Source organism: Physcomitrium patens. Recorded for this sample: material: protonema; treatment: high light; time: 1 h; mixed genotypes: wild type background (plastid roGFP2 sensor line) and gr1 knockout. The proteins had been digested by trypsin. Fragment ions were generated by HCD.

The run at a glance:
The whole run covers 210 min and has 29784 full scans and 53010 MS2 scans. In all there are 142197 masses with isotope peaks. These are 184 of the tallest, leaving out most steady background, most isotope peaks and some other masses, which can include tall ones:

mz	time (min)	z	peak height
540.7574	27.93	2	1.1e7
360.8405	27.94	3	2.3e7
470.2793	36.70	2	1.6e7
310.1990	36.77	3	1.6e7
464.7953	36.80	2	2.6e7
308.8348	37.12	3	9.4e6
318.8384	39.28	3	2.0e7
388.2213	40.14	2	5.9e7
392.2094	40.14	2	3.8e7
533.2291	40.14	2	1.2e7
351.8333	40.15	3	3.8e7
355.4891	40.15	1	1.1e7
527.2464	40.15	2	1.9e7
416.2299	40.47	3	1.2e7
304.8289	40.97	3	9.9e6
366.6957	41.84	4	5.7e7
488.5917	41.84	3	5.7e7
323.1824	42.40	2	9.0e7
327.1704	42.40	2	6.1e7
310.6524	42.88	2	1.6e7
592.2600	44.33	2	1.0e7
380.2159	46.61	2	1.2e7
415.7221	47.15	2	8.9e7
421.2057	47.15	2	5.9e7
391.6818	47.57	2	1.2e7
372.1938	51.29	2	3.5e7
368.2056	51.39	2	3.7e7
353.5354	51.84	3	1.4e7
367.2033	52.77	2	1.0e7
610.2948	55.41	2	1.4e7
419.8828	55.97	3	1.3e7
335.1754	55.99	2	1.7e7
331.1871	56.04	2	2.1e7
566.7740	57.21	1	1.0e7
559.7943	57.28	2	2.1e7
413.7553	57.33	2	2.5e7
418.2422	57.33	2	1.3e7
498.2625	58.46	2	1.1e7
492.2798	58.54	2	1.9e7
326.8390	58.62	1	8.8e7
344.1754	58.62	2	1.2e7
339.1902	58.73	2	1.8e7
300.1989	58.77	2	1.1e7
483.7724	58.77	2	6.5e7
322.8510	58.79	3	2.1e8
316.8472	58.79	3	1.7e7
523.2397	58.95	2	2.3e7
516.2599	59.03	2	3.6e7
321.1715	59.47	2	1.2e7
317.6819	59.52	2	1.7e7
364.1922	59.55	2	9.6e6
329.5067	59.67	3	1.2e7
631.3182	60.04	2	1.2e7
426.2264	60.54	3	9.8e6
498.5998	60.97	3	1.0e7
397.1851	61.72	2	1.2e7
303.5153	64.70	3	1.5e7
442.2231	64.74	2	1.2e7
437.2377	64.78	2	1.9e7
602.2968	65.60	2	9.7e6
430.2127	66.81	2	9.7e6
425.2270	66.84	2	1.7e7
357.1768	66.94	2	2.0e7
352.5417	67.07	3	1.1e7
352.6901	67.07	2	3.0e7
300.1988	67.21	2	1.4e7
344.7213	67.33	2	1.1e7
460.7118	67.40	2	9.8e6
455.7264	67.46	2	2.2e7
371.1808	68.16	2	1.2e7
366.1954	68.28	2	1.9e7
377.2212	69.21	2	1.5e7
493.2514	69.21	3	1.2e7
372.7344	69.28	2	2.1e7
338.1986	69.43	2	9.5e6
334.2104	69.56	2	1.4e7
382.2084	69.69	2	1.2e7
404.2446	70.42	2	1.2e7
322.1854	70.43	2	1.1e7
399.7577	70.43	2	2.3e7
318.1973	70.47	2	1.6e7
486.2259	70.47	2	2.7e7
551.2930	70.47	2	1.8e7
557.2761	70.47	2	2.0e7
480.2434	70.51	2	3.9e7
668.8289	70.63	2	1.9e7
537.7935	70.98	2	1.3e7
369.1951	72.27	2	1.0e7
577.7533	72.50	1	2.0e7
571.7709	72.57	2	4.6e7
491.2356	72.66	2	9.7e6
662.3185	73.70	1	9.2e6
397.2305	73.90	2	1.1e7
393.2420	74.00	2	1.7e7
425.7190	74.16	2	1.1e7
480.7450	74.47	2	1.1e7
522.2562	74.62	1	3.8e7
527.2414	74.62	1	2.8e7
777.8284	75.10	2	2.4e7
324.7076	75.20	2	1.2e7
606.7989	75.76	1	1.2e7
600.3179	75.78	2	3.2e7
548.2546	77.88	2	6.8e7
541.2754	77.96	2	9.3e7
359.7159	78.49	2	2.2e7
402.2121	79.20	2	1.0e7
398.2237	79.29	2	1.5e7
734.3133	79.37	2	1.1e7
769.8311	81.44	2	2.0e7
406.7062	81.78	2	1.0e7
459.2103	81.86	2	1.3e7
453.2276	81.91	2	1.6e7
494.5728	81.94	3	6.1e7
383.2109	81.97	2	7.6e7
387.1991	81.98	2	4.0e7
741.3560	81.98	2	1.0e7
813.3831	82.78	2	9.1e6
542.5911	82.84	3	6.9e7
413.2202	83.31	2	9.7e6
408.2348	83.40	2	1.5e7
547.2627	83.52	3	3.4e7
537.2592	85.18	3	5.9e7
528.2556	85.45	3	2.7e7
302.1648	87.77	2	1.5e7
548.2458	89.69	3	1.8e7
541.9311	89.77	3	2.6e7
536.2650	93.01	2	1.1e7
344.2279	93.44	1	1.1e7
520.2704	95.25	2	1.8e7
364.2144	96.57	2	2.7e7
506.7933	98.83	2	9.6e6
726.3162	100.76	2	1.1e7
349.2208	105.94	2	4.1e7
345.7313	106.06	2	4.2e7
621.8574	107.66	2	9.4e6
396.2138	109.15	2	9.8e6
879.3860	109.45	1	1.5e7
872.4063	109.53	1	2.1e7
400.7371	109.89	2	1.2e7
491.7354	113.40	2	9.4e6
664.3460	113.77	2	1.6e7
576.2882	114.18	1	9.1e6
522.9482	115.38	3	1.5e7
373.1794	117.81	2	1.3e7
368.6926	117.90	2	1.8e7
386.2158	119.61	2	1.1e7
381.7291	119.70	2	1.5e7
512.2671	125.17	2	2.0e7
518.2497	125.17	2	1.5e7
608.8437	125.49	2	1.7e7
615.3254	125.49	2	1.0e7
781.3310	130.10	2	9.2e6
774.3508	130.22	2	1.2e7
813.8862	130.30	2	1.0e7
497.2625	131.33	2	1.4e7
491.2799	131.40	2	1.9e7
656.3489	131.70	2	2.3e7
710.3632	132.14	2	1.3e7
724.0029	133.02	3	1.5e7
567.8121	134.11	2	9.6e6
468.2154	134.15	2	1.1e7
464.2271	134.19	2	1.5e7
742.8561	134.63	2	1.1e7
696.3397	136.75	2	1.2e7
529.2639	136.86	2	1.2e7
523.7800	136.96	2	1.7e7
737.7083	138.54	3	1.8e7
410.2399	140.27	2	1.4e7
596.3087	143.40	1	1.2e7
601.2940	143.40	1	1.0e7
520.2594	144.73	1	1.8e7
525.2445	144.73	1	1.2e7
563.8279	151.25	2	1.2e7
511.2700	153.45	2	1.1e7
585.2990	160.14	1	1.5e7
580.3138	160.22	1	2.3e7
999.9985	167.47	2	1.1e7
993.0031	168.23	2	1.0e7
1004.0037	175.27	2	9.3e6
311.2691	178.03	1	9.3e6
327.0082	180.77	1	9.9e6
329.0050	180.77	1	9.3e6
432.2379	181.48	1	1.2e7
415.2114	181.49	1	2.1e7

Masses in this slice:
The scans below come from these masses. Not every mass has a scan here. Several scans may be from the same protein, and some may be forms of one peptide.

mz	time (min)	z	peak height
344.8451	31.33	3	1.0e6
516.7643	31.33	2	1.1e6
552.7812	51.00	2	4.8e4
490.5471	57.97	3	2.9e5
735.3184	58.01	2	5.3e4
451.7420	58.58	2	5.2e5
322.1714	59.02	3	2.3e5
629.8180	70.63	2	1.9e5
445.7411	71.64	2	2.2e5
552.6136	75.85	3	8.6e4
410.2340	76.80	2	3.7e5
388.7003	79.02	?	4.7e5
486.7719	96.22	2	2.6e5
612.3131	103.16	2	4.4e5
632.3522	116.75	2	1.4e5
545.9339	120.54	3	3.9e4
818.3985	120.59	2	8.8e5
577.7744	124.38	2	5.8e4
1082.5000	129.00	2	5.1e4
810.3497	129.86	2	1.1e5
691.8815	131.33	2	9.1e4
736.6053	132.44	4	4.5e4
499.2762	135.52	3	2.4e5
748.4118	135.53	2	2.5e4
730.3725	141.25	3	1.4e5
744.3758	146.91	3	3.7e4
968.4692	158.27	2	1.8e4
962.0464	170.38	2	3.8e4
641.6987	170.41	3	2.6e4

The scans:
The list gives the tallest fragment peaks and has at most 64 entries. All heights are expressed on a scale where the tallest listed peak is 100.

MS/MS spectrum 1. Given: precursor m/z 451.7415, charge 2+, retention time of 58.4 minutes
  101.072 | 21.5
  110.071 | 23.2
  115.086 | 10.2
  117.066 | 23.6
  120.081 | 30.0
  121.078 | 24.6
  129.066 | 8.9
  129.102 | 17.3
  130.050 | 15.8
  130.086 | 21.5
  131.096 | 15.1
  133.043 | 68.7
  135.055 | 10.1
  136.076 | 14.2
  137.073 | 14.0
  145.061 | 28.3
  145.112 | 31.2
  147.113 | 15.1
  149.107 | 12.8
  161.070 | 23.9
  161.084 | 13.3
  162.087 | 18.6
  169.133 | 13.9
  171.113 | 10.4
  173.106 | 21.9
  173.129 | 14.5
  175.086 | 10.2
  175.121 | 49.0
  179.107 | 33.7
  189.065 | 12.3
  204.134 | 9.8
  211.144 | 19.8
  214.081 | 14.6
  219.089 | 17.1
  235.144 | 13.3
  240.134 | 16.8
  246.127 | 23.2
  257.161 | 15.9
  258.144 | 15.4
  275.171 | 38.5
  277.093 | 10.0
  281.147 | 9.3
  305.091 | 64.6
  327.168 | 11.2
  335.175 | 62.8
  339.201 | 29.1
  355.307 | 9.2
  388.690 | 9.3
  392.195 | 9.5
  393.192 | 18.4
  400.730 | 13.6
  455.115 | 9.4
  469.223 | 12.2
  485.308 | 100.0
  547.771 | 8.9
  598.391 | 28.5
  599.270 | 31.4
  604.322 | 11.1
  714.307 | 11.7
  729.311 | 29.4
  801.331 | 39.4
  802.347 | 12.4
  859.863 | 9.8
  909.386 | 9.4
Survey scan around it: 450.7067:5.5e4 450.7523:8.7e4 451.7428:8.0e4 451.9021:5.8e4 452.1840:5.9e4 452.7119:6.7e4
Suggested sequence: SGC[+57.0215]IPLQK - very likely
Source protein: Methyltransferase (LOC112284584, A9SWV7)
Annotation:
101.07: imm. Q
117.07: a2
129.10: y1-H2O
130.09: y1-NH3
133.04: imm. C(cam)
145.06: b2
147.11: y1
257.16: y2-H2O
258.14: y2-NH3
275.17: y2
277.09: a3
305.09: b3
339.20: int(PLQ)
485.31: y4
598.39: y5

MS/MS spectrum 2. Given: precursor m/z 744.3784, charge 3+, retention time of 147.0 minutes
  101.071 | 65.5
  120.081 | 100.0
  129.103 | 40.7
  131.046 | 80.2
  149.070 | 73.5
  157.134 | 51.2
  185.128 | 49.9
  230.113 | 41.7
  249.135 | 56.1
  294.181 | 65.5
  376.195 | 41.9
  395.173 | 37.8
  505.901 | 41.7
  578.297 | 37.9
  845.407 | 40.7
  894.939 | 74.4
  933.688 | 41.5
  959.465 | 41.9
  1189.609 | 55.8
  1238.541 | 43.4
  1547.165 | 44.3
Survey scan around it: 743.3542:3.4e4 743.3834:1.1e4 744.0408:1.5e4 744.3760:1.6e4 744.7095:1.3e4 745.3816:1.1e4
Suggested sequence: LAQEVSGDQLGDEFKGYVFK selected as M+1 - very likely
Source protein: 40S ribosomal protein S6 (LOC112292723, A9TKT5)
Annotation:
101.07: imm. Q
120.08: imm. F
129.10: y1-H2O
157.13: a2
185.13: b2
294.18: y2
845.41: y15++
894.94: y16++
959.47: y17++

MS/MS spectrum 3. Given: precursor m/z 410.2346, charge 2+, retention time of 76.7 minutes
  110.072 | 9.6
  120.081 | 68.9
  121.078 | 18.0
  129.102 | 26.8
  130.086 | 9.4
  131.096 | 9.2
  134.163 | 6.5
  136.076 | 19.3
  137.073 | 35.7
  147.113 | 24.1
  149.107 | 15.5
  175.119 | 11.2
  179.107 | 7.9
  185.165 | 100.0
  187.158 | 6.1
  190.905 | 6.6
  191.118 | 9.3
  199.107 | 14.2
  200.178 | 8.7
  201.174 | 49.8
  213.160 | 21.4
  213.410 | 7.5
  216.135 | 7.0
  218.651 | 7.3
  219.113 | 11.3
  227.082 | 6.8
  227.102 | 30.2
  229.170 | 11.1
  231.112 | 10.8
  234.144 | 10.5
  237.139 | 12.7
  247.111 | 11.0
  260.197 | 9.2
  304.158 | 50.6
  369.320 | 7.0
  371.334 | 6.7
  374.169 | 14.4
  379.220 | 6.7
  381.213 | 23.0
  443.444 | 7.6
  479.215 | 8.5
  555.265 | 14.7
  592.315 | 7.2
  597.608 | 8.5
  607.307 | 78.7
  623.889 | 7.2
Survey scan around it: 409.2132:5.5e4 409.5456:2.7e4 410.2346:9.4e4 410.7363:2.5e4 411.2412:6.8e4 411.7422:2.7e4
Suggested sequence: IVPEFSK - likely
Source protein: Methyltransferase (LOC112284584, A9SWV7), if the peptide is right
Annotation:
120.08: imm. F
129.10: y1-H2O
130.09: y1-NH3
147.11: y1
185.17: a2
199.11: int(PE-CO)
213.16: b2
216.14: y2-H2O
227.10: int(PE)
234.14: y2
304.16: y5++
374.17: int(PEF)
381.21: y3
607.31: y5

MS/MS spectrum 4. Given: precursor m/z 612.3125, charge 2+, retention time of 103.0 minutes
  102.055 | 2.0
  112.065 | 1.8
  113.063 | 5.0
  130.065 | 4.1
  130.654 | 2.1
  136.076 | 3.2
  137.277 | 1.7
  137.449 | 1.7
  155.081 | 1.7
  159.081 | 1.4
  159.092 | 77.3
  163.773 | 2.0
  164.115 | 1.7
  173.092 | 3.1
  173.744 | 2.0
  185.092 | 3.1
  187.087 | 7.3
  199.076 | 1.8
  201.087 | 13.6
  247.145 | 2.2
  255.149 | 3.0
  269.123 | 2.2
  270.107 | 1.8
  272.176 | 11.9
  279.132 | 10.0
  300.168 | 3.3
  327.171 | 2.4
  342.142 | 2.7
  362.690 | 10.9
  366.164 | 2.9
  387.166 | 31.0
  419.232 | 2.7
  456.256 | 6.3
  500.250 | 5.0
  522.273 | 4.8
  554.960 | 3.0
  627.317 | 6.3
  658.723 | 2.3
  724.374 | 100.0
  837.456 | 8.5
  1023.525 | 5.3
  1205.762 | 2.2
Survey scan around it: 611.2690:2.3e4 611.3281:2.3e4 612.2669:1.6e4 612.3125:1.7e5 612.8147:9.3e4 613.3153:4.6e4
Suggested sequence: not identified

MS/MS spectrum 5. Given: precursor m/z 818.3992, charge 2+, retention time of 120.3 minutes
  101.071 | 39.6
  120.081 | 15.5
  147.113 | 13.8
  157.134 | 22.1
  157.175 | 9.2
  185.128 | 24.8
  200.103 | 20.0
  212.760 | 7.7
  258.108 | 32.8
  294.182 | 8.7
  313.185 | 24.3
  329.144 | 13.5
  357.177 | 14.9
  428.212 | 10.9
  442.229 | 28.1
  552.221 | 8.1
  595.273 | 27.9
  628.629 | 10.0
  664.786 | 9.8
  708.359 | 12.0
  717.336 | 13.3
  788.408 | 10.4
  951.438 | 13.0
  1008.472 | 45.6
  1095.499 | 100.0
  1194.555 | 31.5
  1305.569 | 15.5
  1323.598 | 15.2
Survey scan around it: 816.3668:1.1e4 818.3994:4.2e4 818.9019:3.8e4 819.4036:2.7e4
Suggested sequence: LAQEVSGDQLGDEFK - near certain
Source protein: 40S ribosomal protein S6 (LOC112292723, A9TKT5)
Annotation:
101.07: imm. Q
120.08: imm. F
147.11: y1
157.13: a2
185.13: b2
200.10: int(AQ)
258.11: int(QE)
294.18: y2
313.19: b3
329.14: int(AQE)
357.18: int(QEV)
428.21: int(AQEV)
442.23: b4
595.27: y5
708.36: y6
717.34: y13-H2O++
951.44: y8
1008.47: y9
1095.50: y10
1194.56: y11
1323.60: y12

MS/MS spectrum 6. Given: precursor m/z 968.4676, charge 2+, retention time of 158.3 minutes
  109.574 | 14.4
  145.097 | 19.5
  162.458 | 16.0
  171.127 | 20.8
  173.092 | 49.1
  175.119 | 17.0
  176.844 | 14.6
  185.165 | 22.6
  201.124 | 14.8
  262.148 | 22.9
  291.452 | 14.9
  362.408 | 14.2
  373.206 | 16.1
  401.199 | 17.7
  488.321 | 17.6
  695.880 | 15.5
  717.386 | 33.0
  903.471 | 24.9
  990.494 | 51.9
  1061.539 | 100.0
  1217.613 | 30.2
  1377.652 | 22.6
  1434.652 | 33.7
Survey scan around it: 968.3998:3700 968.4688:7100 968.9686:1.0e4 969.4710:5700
Suggested sequence: TALDTGC[+57.0215]GVASWGGDLLSR - near certain
Source protein: Methyltransferase (LOC112284584, A9SWV7)
Annotation:
145.10: a2
173.09: b2
175.12: y1
201.12: int(LS)
262.15: y2
373.21: a4
401.20: b4
488.32: y4
717.39: y7
903.47: y8
990.49: y9
1061.54: y10
1217.61: y12
1377.65: y13
1434.65: y14

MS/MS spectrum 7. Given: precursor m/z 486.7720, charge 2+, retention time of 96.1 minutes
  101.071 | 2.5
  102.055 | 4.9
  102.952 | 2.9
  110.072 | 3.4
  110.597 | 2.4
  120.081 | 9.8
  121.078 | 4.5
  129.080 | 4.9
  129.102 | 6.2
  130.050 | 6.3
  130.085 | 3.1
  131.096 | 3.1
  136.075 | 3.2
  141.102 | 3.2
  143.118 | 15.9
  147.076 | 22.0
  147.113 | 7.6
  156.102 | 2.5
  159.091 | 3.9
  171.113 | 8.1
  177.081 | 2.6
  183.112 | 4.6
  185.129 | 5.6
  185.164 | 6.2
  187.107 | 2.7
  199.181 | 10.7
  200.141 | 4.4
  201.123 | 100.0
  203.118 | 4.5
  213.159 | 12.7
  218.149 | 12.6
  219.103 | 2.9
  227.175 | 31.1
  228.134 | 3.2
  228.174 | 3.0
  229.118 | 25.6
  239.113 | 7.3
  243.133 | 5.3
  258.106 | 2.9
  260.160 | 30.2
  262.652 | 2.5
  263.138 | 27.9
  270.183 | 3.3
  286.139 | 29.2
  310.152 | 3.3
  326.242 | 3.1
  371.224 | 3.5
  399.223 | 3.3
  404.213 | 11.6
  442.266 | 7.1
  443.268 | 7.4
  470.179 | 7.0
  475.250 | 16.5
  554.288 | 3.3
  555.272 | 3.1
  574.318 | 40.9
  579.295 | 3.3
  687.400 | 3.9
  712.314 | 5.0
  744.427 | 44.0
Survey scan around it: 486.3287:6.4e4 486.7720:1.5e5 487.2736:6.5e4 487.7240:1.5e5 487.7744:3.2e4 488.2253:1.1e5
Suggested sequence: DLGIVAGEAK - near certain
Source protein: L-threonate dehydrogenase (LOC112275917, A0A2K1IJ05)
Annotation:
102.06: imm. E
129.10: y1-H2O
130.09: y1-NH3
143.12: int(LG-CO)
147.11: y1
171.11: int(LG)
185.16: int(IV-CO)
201.12: a2
213.16: int(IV)
218.15: y2
228.13: int(VAG)
229.12: b2
258.11: int(AGE)
270.18: int(GIV)
286.14: b3
399.22: b4
404.21: y4
475.25: y5
574.32: y6
687.40: y7
744.43: y8

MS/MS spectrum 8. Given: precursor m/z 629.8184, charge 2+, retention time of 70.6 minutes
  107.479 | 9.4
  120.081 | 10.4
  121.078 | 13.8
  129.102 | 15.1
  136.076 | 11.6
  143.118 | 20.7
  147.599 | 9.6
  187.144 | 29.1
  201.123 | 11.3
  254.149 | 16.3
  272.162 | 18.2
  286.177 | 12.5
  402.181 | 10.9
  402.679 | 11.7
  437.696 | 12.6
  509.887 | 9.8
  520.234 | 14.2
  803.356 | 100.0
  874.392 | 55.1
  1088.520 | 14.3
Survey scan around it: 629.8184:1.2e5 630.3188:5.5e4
Suggested sequence: AVTIAPADESER - very likely
Source protein: RRM domain-containing protein (LOC112295177, A9RML4)
Annotation:
143.12: a2
201.12: int(VT)
254.15: b3-H2O
272.16: b3
286.18: int(TIA)
402.18: y7++
437.70: y8++
520.23: y4
803.36: y7
874.39: y8
1088.52: y10

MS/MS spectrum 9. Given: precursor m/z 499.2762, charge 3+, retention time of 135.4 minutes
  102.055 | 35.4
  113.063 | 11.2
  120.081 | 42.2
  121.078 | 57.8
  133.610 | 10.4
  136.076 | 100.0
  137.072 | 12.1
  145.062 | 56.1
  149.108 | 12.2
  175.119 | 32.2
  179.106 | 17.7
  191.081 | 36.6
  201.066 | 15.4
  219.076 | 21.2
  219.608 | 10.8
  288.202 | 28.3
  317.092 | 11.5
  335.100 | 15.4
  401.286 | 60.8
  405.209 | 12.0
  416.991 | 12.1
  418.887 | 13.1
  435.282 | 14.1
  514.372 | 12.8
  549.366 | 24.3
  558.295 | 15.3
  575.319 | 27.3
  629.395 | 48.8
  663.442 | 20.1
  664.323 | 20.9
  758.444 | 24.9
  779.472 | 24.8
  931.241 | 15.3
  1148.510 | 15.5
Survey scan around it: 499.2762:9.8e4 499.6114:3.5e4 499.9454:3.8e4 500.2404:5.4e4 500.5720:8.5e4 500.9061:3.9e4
Suggested sequence: KEFVAYEDIIIR - near certain
Source protein: Pectate lyase superfamily protein domain-containing protein (LOC112286379, A0A2K1K3Y9)
Annotation:
102.06: imm. E
120.08: imm. F
136.08: imm. Y
175.12: y1
288.20: y2
401.29: y3
405.21: b3
514.37: y4
558.30: b5-NH3
575.32: b5
629.40: y5
758.44: y6

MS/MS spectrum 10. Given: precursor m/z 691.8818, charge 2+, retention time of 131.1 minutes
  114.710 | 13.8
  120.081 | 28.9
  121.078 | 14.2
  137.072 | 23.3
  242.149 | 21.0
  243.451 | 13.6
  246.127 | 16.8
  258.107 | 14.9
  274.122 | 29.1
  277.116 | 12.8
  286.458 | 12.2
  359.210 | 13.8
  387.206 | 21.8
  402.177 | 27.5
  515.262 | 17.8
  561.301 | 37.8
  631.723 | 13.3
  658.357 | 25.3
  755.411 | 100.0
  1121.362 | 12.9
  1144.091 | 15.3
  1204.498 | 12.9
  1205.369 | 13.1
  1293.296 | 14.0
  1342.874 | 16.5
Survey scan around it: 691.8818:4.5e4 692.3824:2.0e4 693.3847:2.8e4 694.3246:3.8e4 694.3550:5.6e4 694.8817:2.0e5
Suggested sequence: LQC[+57.0215]LIPPPPGYK - near certain
Source protein: Methyltransferase (LOC112284584, A9SWV7)
Annotation:
242.15: b2
246.13: int(C[+57.0215]L-CO)
274.12: int(C[+57.0215]L)
387.21: int(C[+57.0215]LI)
402.18: b3
515.26: b4
561.30: y5
658.36: y6
755.41: y7

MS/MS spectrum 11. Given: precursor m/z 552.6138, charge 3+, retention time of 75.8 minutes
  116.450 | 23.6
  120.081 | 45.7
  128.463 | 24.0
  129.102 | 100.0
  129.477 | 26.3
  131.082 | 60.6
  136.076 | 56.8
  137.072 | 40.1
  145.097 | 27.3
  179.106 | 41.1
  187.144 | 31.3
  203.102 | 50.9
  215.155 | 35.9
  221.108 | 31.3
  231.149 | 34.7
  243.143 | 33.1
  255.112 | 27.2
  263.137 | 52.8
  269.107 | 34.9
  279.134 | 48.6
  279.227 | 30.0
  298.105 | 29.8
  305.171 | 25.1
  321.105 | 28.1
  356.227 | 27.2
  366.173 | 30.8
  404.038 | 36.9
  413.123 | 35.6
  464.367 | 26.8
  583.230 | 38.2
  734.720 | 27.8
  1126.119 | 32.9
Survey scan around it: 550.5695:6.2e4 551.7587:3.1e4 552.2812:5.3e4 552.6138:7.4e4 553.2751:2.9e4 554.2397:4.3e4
Suggested sequence: no confident match

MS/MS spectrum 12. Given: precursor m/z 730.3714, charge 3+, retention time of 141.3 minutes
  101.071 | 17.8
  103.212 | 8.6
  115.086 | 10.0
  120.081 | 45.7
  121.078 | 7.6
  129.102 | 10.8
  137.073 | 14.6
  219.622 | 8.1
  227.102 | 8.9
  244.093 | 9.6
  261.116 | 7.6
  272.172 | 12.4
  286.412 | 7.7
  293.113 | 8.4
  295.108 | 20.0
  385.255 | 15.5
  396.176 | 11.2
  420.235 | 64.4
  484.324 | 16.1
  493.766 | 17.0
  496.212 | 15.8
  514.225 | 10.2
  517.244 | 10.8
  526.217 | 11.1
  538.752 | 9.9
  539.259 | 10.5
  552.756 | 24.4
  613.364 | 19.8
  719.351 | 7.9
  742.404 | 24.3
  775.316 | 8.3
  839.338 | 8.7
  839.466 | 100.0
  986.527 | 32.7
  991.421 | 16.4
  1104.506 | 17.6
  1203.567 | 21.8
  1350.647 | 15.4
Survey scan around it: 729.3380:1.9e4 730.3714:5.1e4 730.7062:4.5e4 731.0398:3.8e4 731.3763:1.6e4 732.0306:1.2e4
Suggested sequence: AAQDQPHENLVFPEEVLPR - near certain
Source protein: Photosystem II D2 protein (psbD, Q6YXN8)
Annotation:
101.07: imm. Q
115.09: a2
120.08: imm. F
227.10: int(PE)
244.09: int(QD)
272.17: y2
385.26: y3
420.24: y7++
484.32: y4
493.77: y8++
496.21: b9++
514.23: b5
552.76: b10++
613.36: y5
742.40: y6
839.47: y7
986.53: y8
991.42: b9
1104.51: b10
1203.57: b11
1350.65: b12

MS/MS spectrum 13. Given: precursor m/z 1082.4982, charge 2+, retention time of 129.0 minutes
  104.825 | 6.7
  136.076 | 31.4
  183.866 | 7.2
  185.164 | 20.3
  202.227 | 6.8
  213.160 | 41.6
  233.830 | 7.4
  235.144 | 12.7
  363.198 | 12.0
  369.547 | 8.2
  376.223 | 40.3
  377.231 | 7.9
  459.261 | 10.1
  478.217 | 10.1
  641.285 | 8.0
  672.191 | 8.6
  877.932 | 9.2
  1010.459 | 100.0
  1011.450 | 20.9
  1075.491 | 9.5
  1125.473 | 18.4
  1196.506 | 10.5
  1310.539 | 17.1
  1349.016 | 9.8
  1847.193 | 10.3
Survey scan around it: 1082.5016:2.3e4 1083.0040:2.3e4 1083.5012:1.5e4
Suggested sequence: VLYVTDYNADPSGQYDSTR - near certain
Source protein: Pectate lyase superfamily protein domain-containing protein (LOC112286379, A0A2K1K3Y9)
Annotation:
136.08: imm. Y
185.16: a2
213.16: b2
363.20: y3
376.22: b3
478.22: y4
641.29: y5
1010.46: y9
1125.47: y10
1196.51: y11
1310.54: y12

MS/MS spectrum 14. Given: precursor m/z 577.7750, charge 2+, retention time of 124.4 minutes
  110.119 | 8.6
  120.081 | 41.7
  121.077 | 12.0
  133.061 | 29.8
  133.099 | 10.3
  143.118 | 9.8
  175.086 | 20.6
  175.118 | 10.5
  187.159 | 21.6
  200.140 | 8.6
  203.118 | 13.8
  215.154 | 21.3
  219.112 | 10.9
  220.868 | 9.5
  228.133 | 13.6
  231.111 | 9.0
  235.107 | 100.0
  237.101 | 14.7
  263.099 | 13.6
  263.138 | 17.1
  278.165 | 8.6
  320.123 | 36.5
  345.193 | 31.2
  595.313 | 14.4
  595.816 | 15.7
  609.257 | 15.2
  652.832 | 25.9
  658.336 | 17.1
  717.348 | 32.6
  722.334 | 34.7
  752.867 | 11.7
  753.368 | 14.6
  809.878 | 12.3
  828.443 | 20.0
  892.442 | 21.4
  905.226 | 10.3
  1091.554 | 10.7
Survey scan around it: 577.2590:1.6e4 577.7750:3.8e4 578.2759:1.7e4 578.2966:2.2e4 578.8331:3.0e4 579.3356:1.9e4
Suggested sequence: DFGIIM[+15.9949]DEAK - very likely
Source protein: L-threonate dehydrogenase (LOC112275917, A0A2K1IJ05)
Annotation:
120.08: imm. F
200.14: y2-H2O
235.11: a2
263.10: b2
320.12: b3
609.26: y5
658.34: y6-CH4SO
722.33: y6
828.44: y8-CH4SO
892.44: y8

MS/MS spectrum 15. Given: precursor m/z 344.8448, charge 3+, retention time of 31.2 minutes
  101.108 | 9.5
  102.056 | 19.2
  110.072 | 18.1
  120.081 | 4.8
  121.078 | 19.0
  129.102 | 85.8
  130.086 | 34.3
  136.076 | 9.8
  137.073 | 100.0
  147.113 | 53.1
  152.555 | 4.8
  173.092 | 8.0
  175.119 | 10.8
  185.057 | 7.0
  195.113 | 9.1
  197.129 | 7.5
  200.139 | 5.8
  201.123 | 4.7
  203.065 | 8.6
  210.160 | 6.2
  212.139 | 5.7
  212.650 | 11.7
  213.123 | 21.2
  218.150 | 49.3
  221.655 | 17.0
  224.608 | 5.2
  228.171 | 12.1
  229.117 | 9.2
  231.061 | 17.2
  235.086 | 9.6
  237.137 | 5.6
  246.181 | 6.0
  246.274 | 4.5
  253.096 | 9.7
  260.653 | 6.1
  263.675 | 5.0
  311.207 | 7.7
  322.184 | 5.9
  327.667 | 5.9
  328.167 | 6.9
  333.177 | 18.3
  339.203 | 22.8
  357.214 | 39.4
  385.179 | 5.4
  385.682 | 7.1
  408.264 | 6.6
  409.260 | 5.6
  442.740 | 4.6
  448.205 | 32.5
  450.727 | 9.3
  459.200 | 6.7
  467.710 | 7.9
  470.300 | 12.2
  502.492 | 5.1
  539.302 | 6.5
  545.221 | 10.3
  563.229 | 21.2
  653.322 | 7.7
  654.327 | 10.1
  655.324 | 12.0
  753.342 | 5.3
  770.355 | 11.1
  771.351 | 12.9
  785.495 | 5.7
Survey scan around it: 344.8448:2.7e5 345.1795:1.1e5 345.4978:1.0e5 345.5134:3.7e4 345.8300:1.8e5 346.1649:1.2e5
Suggested sequence: KVEIDDDAK - near certain
Source protein: 40S ribosomal protein S6 (LOC112292723, A9TKT5)
Annotation:
101.11: a1
102.06: imm. E
129.10: y1-H2O
130.09: y1-NH3
147.11: y1
200.14: y2-H2O
201.12: y2-NH3
210.16: b2-H2O
218.15: y2
224.61: y4++
228.17: b2
333.18: y3
339.20: b3-H2O
357.21: b3
448.21: y4
470.30: b4
545.22: y5-H2O
563.23: y5

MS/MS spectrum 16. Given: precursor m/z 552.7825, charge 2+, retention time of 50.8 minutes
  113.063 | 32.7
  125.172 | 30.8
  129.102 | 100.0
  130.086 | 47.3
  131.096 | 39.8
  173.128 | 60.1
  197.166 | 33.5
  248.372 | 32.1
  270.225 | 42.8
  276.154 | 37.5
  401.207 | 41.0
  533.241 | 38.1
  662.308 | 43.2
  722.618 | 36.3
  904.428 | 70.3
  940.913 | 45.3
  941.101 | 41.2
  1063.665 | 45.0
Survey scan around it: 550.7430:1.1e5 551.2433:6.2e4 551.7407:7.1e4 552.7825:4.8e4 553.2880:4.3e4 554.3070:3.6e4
Suggested sequence: unidentified

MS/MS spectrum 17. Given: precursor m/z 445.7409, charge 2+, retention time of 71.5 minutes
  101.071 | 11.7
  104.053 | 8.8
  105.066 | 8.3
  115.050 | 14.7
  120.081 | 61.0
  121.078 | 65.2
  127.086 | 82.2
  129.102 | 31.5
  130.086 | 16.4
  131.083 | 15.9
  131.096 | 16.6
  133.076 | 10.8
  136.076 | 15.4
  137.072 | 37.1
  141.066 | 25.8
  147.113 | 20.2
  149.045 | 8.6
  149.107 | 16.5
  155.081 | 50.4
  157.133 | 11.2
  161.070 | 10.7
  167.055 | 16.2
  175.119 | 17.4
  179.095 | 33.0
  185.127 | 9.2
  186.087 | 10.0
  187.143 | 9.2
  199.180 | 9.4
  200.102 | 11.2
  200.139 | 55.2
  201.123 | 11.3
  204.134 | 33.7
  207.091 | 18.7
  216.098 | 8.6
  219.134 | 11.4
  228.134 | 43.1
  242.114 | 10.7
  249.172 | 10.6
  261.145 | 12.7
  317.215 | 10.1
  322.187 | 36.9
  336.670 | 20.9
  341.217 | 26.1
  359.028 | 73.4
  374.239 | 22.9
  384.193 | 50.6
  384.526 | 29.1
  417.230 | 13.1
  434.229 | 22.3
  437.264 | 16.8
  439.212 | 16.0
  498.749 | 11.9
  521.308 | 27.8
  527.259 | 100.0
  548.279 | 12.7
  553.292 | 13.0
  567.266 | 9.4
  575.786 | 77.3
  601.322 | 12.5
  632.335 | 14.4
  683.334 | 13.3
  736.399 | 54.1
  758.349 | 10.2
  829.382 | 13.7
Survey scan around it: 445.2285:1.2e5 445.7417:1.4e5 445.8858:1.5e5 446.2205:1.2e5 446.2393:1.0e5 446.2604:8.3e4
Suggested sequence: GPSQFGLGK - near certain
Source protein: Methyltransferase (LOC112284584, A9SWV7)
Annotation:
101.07: imm. Q
120.08: imm. F
127.09: a2
129.10: y1-H2O
130.09: y1-NH3
137.07: b2-H2O
147.11: y1
155.08: b2
204.13: y2
228.13: int(GLG)
242.11: b3
317.22: y3
374.24: y4
417.23: y8++
521.31: y5
632.34: y6-NH3
736.40: y7

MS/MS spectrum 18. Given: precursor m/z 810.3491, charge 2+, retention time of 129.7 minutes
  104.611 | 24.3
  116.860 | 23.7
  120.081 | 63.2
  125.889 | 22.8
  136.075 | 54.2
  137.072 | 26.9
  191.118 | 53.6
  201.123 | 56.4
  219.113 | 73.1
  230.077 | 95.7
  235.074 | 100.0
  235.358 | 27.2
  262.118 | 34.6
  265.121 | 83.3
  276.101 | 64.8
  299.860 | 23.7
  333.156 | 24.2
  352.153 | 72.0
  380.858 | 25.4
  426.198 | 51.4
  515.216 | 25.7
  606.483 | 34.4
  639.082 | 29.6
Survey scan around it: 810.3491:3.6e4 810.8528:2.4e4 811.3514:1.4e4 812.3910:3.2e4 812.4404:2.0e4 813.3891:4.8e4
Suggested sequence: AFNPTQSEETYSM[+15.9949]V - very likely
Source protein: Photosystem II D2 protein (psbD, Q6YXN8)
Annotation:
120.08: imm. F
136.08: imm. Y
191.12: a2
201.12: y2-CH4SO
219.11: b2
235.07: int(SM[+15.9949])
262.12: int(FN)
265.12: y2
333.16: b3
352.15: y3
515.22: y4

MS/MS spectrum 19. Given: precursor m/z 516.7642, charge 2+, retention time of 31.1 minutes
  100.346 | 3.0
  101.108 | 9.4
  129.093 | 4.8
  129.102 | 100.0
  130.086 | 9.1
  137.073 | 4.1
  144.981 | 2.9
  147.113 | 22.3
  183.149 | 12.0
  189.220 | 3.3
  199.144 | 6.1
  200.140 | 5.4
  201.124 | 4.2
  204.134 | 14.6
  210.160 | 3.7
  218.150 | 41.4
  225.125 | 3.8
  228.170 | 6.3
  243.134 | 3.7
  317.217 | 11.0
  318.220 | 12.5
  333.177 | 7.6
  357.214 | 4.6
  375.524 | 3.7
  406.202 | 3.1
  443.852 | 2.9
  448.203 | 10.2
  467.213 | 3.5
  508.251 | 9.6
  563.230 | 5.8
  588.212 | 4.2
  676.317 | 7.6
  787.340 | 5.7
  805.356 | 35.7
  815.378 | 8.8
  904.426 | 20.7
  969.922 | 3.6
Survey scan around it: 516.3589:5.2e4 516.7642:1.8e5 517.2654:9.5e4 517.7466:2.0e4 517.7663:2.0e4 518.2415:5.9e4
Same neutral mass as scan 15, at another charge and at about the same time. Recurring here: that scan's b2, b3, y1, y2, y3, y4 and y5.
Suggested sequence: KVEIDDDAK - near certain
Source protein: 40S ribosomal protein S6 (LOC112292723, A9TKT5)
Annotation:
101.11: a1
129.10: y1-H2O
130.09: y1-NH3
147.11: y1
200.14: y2-H2O
201.12: y2-NH3
210.16: b2-H2O
218.15: y2
225.13: int(EI-H2O)
228.17: b2
243.13: int(EI)
333.18: y3
357.21: b3
448.20: y4
508.25: prec-NH3++
563.23: y5
676.32: y6
787.34: y7-H2O
805.36: y7
815.38: b7
904.43: y8

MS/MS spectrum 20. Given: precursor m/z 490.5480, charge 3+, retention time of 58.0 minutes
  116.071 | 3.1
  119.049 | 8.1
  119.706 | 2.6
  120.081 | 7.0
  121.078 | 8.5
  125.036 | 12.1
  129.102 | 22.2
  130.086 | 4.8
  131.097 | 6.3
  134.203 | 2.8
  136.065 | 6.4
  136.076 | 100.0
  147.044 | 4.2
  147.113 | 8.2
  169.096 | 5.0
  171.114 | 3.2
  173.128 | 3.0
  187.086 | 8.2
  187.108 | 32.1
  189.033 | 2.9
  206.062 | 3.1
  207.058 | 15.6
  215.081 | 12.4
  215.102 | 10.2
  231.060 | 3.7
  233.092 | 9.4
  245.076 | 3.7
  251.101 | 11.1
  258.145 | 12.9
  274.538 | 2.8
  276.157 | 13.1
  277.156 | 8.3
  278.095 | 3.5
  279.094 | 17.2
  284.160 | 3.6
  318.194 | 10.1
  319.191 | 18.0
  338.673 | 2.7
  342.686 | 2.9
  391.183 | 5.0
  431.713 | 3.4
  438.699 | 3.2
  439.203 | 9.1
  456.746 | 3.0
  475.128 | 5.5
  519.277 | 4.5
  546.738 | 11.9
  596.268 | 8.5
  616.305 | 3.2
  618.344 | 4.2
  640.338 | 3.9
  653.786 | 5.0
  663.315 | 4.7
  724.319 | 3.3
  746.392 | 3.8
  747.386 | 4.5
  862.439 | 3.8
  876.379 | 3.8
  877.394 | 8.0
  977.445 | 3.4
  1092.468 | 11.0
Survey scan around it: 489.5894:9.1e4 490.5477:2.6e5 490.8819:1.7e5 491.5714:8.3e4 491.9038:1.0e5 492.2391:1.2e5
Suggested sequence: YDVDDDEVKDEK - near certain
Source protein: Outer envelope membrane protein 7 (PHYPA_024231, A0A2K1IYR6)
Annotation:
129.10: y1-H2O
130.09: y1-NH3
136.08: imm. Y
147.11: y1
187.09: y3-H2O++
187.11: int(DV-CO)
215.10: int(DV)
231.06: int(DD)
245.08: int(DE)
251.10: a2
258.15: y2-H2O
276.16: y2
279.09: b2
391.18: y3
431.71: y7++
475.13: int(DDDE)
519.28: y4
546.74: y9++
596.27: y10++
618.34: y5
653.79: y11++
747.39: y6
977.45: y8
1092.47: y9

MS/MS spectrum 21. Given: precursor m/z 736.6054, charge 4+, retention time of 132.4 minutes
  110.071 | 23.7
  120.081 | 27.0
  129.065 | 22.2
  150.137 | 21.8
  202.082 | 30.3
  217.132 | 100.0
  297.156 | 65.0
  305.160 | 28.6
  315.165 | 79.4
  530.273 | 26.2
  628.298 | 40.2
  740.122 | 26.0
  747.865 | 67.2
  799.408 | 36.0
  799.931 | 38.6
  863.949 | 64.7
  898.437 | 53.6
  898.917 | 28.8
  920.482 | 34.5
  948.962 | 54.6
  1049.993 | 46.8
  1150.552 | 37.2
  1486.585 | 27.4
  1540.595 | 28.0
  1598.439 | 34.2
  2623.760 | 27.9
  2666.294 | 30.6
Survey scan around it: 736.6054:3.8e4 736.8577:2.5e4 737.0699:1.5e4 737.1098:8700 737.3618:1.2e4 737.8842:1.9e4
Suggested sequence: NSILTDEATTTEATPFHFGSGHVQPER selected as M+1 - toss-up
Source protein: Subtilisin-like protease (LOC112295146, A0A2K1J0K0), if the peptide is right
Annotation:
110.07: imm. H
120.08: imm. F
202.08: b2
297.16: b3-H2O
315.17: b3
747.87: y13++
898.44: y16++
948.96: y17++
1049.99: y19++

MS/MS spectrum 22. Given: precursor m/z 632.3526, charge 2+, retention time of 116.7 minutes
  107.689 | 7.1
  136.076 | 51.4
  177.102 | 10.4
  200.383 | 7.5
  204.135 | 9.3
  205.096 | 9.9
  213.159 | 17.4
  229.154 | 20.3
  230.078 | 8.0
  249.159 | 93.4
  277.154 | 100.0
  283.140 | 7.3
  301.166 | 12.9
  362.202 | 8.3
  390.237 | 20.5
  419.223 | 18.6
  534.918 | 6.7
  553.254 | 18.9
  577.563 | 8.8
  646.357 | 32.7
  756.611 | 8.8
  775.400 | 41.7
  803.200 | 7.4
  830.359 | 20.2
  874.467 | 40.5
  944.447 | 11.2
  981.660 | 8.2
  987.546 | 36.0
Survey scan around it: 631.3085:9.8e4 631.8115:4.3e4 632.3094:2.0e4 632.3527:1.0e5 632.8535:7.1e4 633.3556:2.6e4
Suggested sequence: LYIVEGGIGAGSK - near certain
Source protein: L-threonate dehydrogenase (LOC112275917, A0A2K1IJ05)
Annotation:
136.08: imm. Y
213.16: int(IV)
249.16: a2
277.15: b2
362.20: y4
390.24: b3
419.22: y5
646.36: y8
775.40: y9
874.47: y10
987.55: y11

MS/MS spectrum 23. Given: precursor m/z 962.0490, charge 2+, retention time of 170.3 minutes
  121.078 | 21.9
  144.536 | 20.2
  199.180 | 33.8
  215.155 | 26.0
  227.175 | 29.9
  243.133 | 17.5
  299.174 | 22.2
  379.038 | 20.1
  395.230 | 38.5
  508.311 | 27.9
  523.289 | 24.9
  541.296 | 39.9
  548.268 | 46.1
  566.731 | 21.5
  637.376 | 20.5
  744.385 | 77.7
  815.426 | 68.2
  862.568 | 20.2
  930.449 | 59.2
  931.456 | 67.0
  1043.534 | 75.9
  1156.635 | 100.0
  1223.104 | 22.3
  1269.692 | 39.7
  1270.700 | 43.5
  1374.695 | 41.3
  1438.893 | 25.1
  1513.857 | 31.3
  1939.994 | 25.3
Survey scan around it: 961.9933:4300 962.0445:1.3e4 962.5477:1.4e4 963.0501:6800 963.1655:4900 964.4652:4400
Suggested sequence: LLEQGLLLLDAPVSGGAEK - near certain
Source protein: L-threonate dehydrogenase (LOC112275917, A0A2K1IJ05)
Annotation:
199.18: a2
227.18: b2
243.13: int(LE)
523.29: b5-H2O
541.30: b5
548.27: y6
744.39: y8
815.43: y9
930.45: y10
931.46: y10 M+1
1043.53: y11
1156.64: y12
1269.69: y13
1270.70: y13 M+1

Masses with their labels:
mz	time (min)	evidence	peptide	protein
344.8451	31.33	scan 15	KVEIDDDAK	40S ribosomal protein S6 (A9TKT5)
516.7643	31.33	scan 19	KVEIDDDAK	40S ribosomal protein S6 (A9TKT5)
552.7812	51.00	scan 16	unassigned	-
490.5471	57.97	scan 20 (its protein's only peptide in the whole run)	YDVDDDEVKDEK	Outer envelope membrane protein 7 (A0A2K1IYR6) (rests on one peptide)
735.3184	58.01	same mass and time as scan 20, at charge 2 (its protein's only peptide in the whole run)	YDVDDDEVKDEK	Outer envelope membrane protein 7 (A0A2K1IYR6) (rests on one peptide)
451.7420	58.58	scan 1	SGC[+57.0215]IPLQK	Methyltransferase (A9SWV7)
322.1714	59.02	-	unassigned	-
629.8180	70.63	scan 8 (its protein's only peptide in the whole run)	AVTIAPADESER	RRM domain-containing protein (A9RML4) (rests on one peptide)
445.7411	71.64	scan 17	GPSQFGLGK	Methyltransferase (A9SWV7)
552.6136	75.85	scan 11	unassigned	-
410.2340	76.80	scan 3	IVPEFSK (uncertain)	Methyltransferase (A9SWV7), if the peptide is right
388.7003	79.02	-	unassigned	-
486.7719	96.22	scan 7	DLGIVAGEAK	L-threonate dehydrogenase (A0A2K1IJ05)
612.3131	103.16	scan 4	unassigned	-
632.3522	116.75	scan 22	LYIVEGGIGAGSK	L-threonate dehydrogenase (A0A2K1IJ05)
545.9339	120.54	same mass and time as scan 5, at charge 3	LAQEVSGDQLGDEFK	40S ribosomal protein S6 (A9TKT5)
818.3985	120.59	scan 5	LAQEVSGDQLGDEFK	40S ribosomal protein S6 (A9TKT5)
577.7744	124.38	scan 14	DFGIIM[+15.9949]DEAK	L-threonate dehydrogenase (A0A2K1IJ05)
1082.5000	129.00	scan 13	VLYVTDYNADPSGQYDSTR	Pectate lyase superfamily protein domain-containing protein (A0A2K1K3Y9)
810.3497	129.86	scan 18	AFNPTQSEETYSM[+15.9949]V	psbD
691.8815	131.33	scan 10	LQC[+57.0215]LIPPPPGYK	Methyltransferase (A9SWV7)
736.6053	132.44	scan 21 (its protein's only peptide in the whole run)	NSILTDEATTTEATPFHFGSGHVQPER selected as M+1 (uncertain)	Subtilisin-like protease (A0A2K1J0K0), if the peptide is right (rests on one peptide)
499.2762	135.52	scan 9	KEFVAYEDIIIR	Pectate lyase superfamily protein domain-containing protein (A0A2K1K3Y9)
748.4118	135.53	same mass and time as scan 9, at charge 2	KEFVAYEDIIIR	Pectate lyase superfamily protein domain-containing protein (A0A2K1K3Y9)
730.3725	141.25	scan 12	AAQDQPHENLVFPEEVLPR	psbD
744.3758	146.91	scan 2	LAQEVSGDQLGDEFKGYVFK selected as M+1	40S ribosomal protein S6 (A9TKT5)
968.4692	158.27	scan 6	TALDTGC[+57.0215]GVASWGGDLLSR	Methyltransferase (A9SWV7)
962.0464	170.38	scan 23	LLEQGLLLLDAPVSGGAEK	L-threonate dehydrogenase (A0A2K1IJ05)
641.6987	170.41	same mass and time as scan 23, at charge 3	LLEQGLLLLDAPVSGGAEK	L-threonate dehydrogenase (A0A2K1IJ05)

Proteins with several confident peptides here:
- Scans 1, 6, 10 and 17: 4 peptides of Methyltransferase (LOC112284584, A9SWV7). These scans cover residues 7-15, 54-61, 106-117 and 190-208 of its 595 residues. Scan 3 may belong here too.
- Scans 2, 5, 15 and 19: 3 peptides of 40S ribosomal protein S6 (LOC112292723, A9TKT5). These scans cover residues 15-23 and 32-51 of its 247 residues.
- Scans 7, 14, 22 and 23: 4 peptides of L-threonate dehydrogenase (LOC112275917, A0A2K1IJ05). These scans cover residues 118-136, 167-179, 250-259 and 566-575 of its 1399 residues.
- Scans 9 and 13: 2 peptides of Pectate lyase superfamily protein domain-containing protein (LOC112286379, A0A2K1K3Y9). These scans cover residues 91-109 and 213-224 of its 544 residues.
- Scans 12 and 18: 2 peptides of Photosystem II D2 protein (psbD, Q6YXN8). These scans cover residues 235-248 and 331-349 of its 353 residues.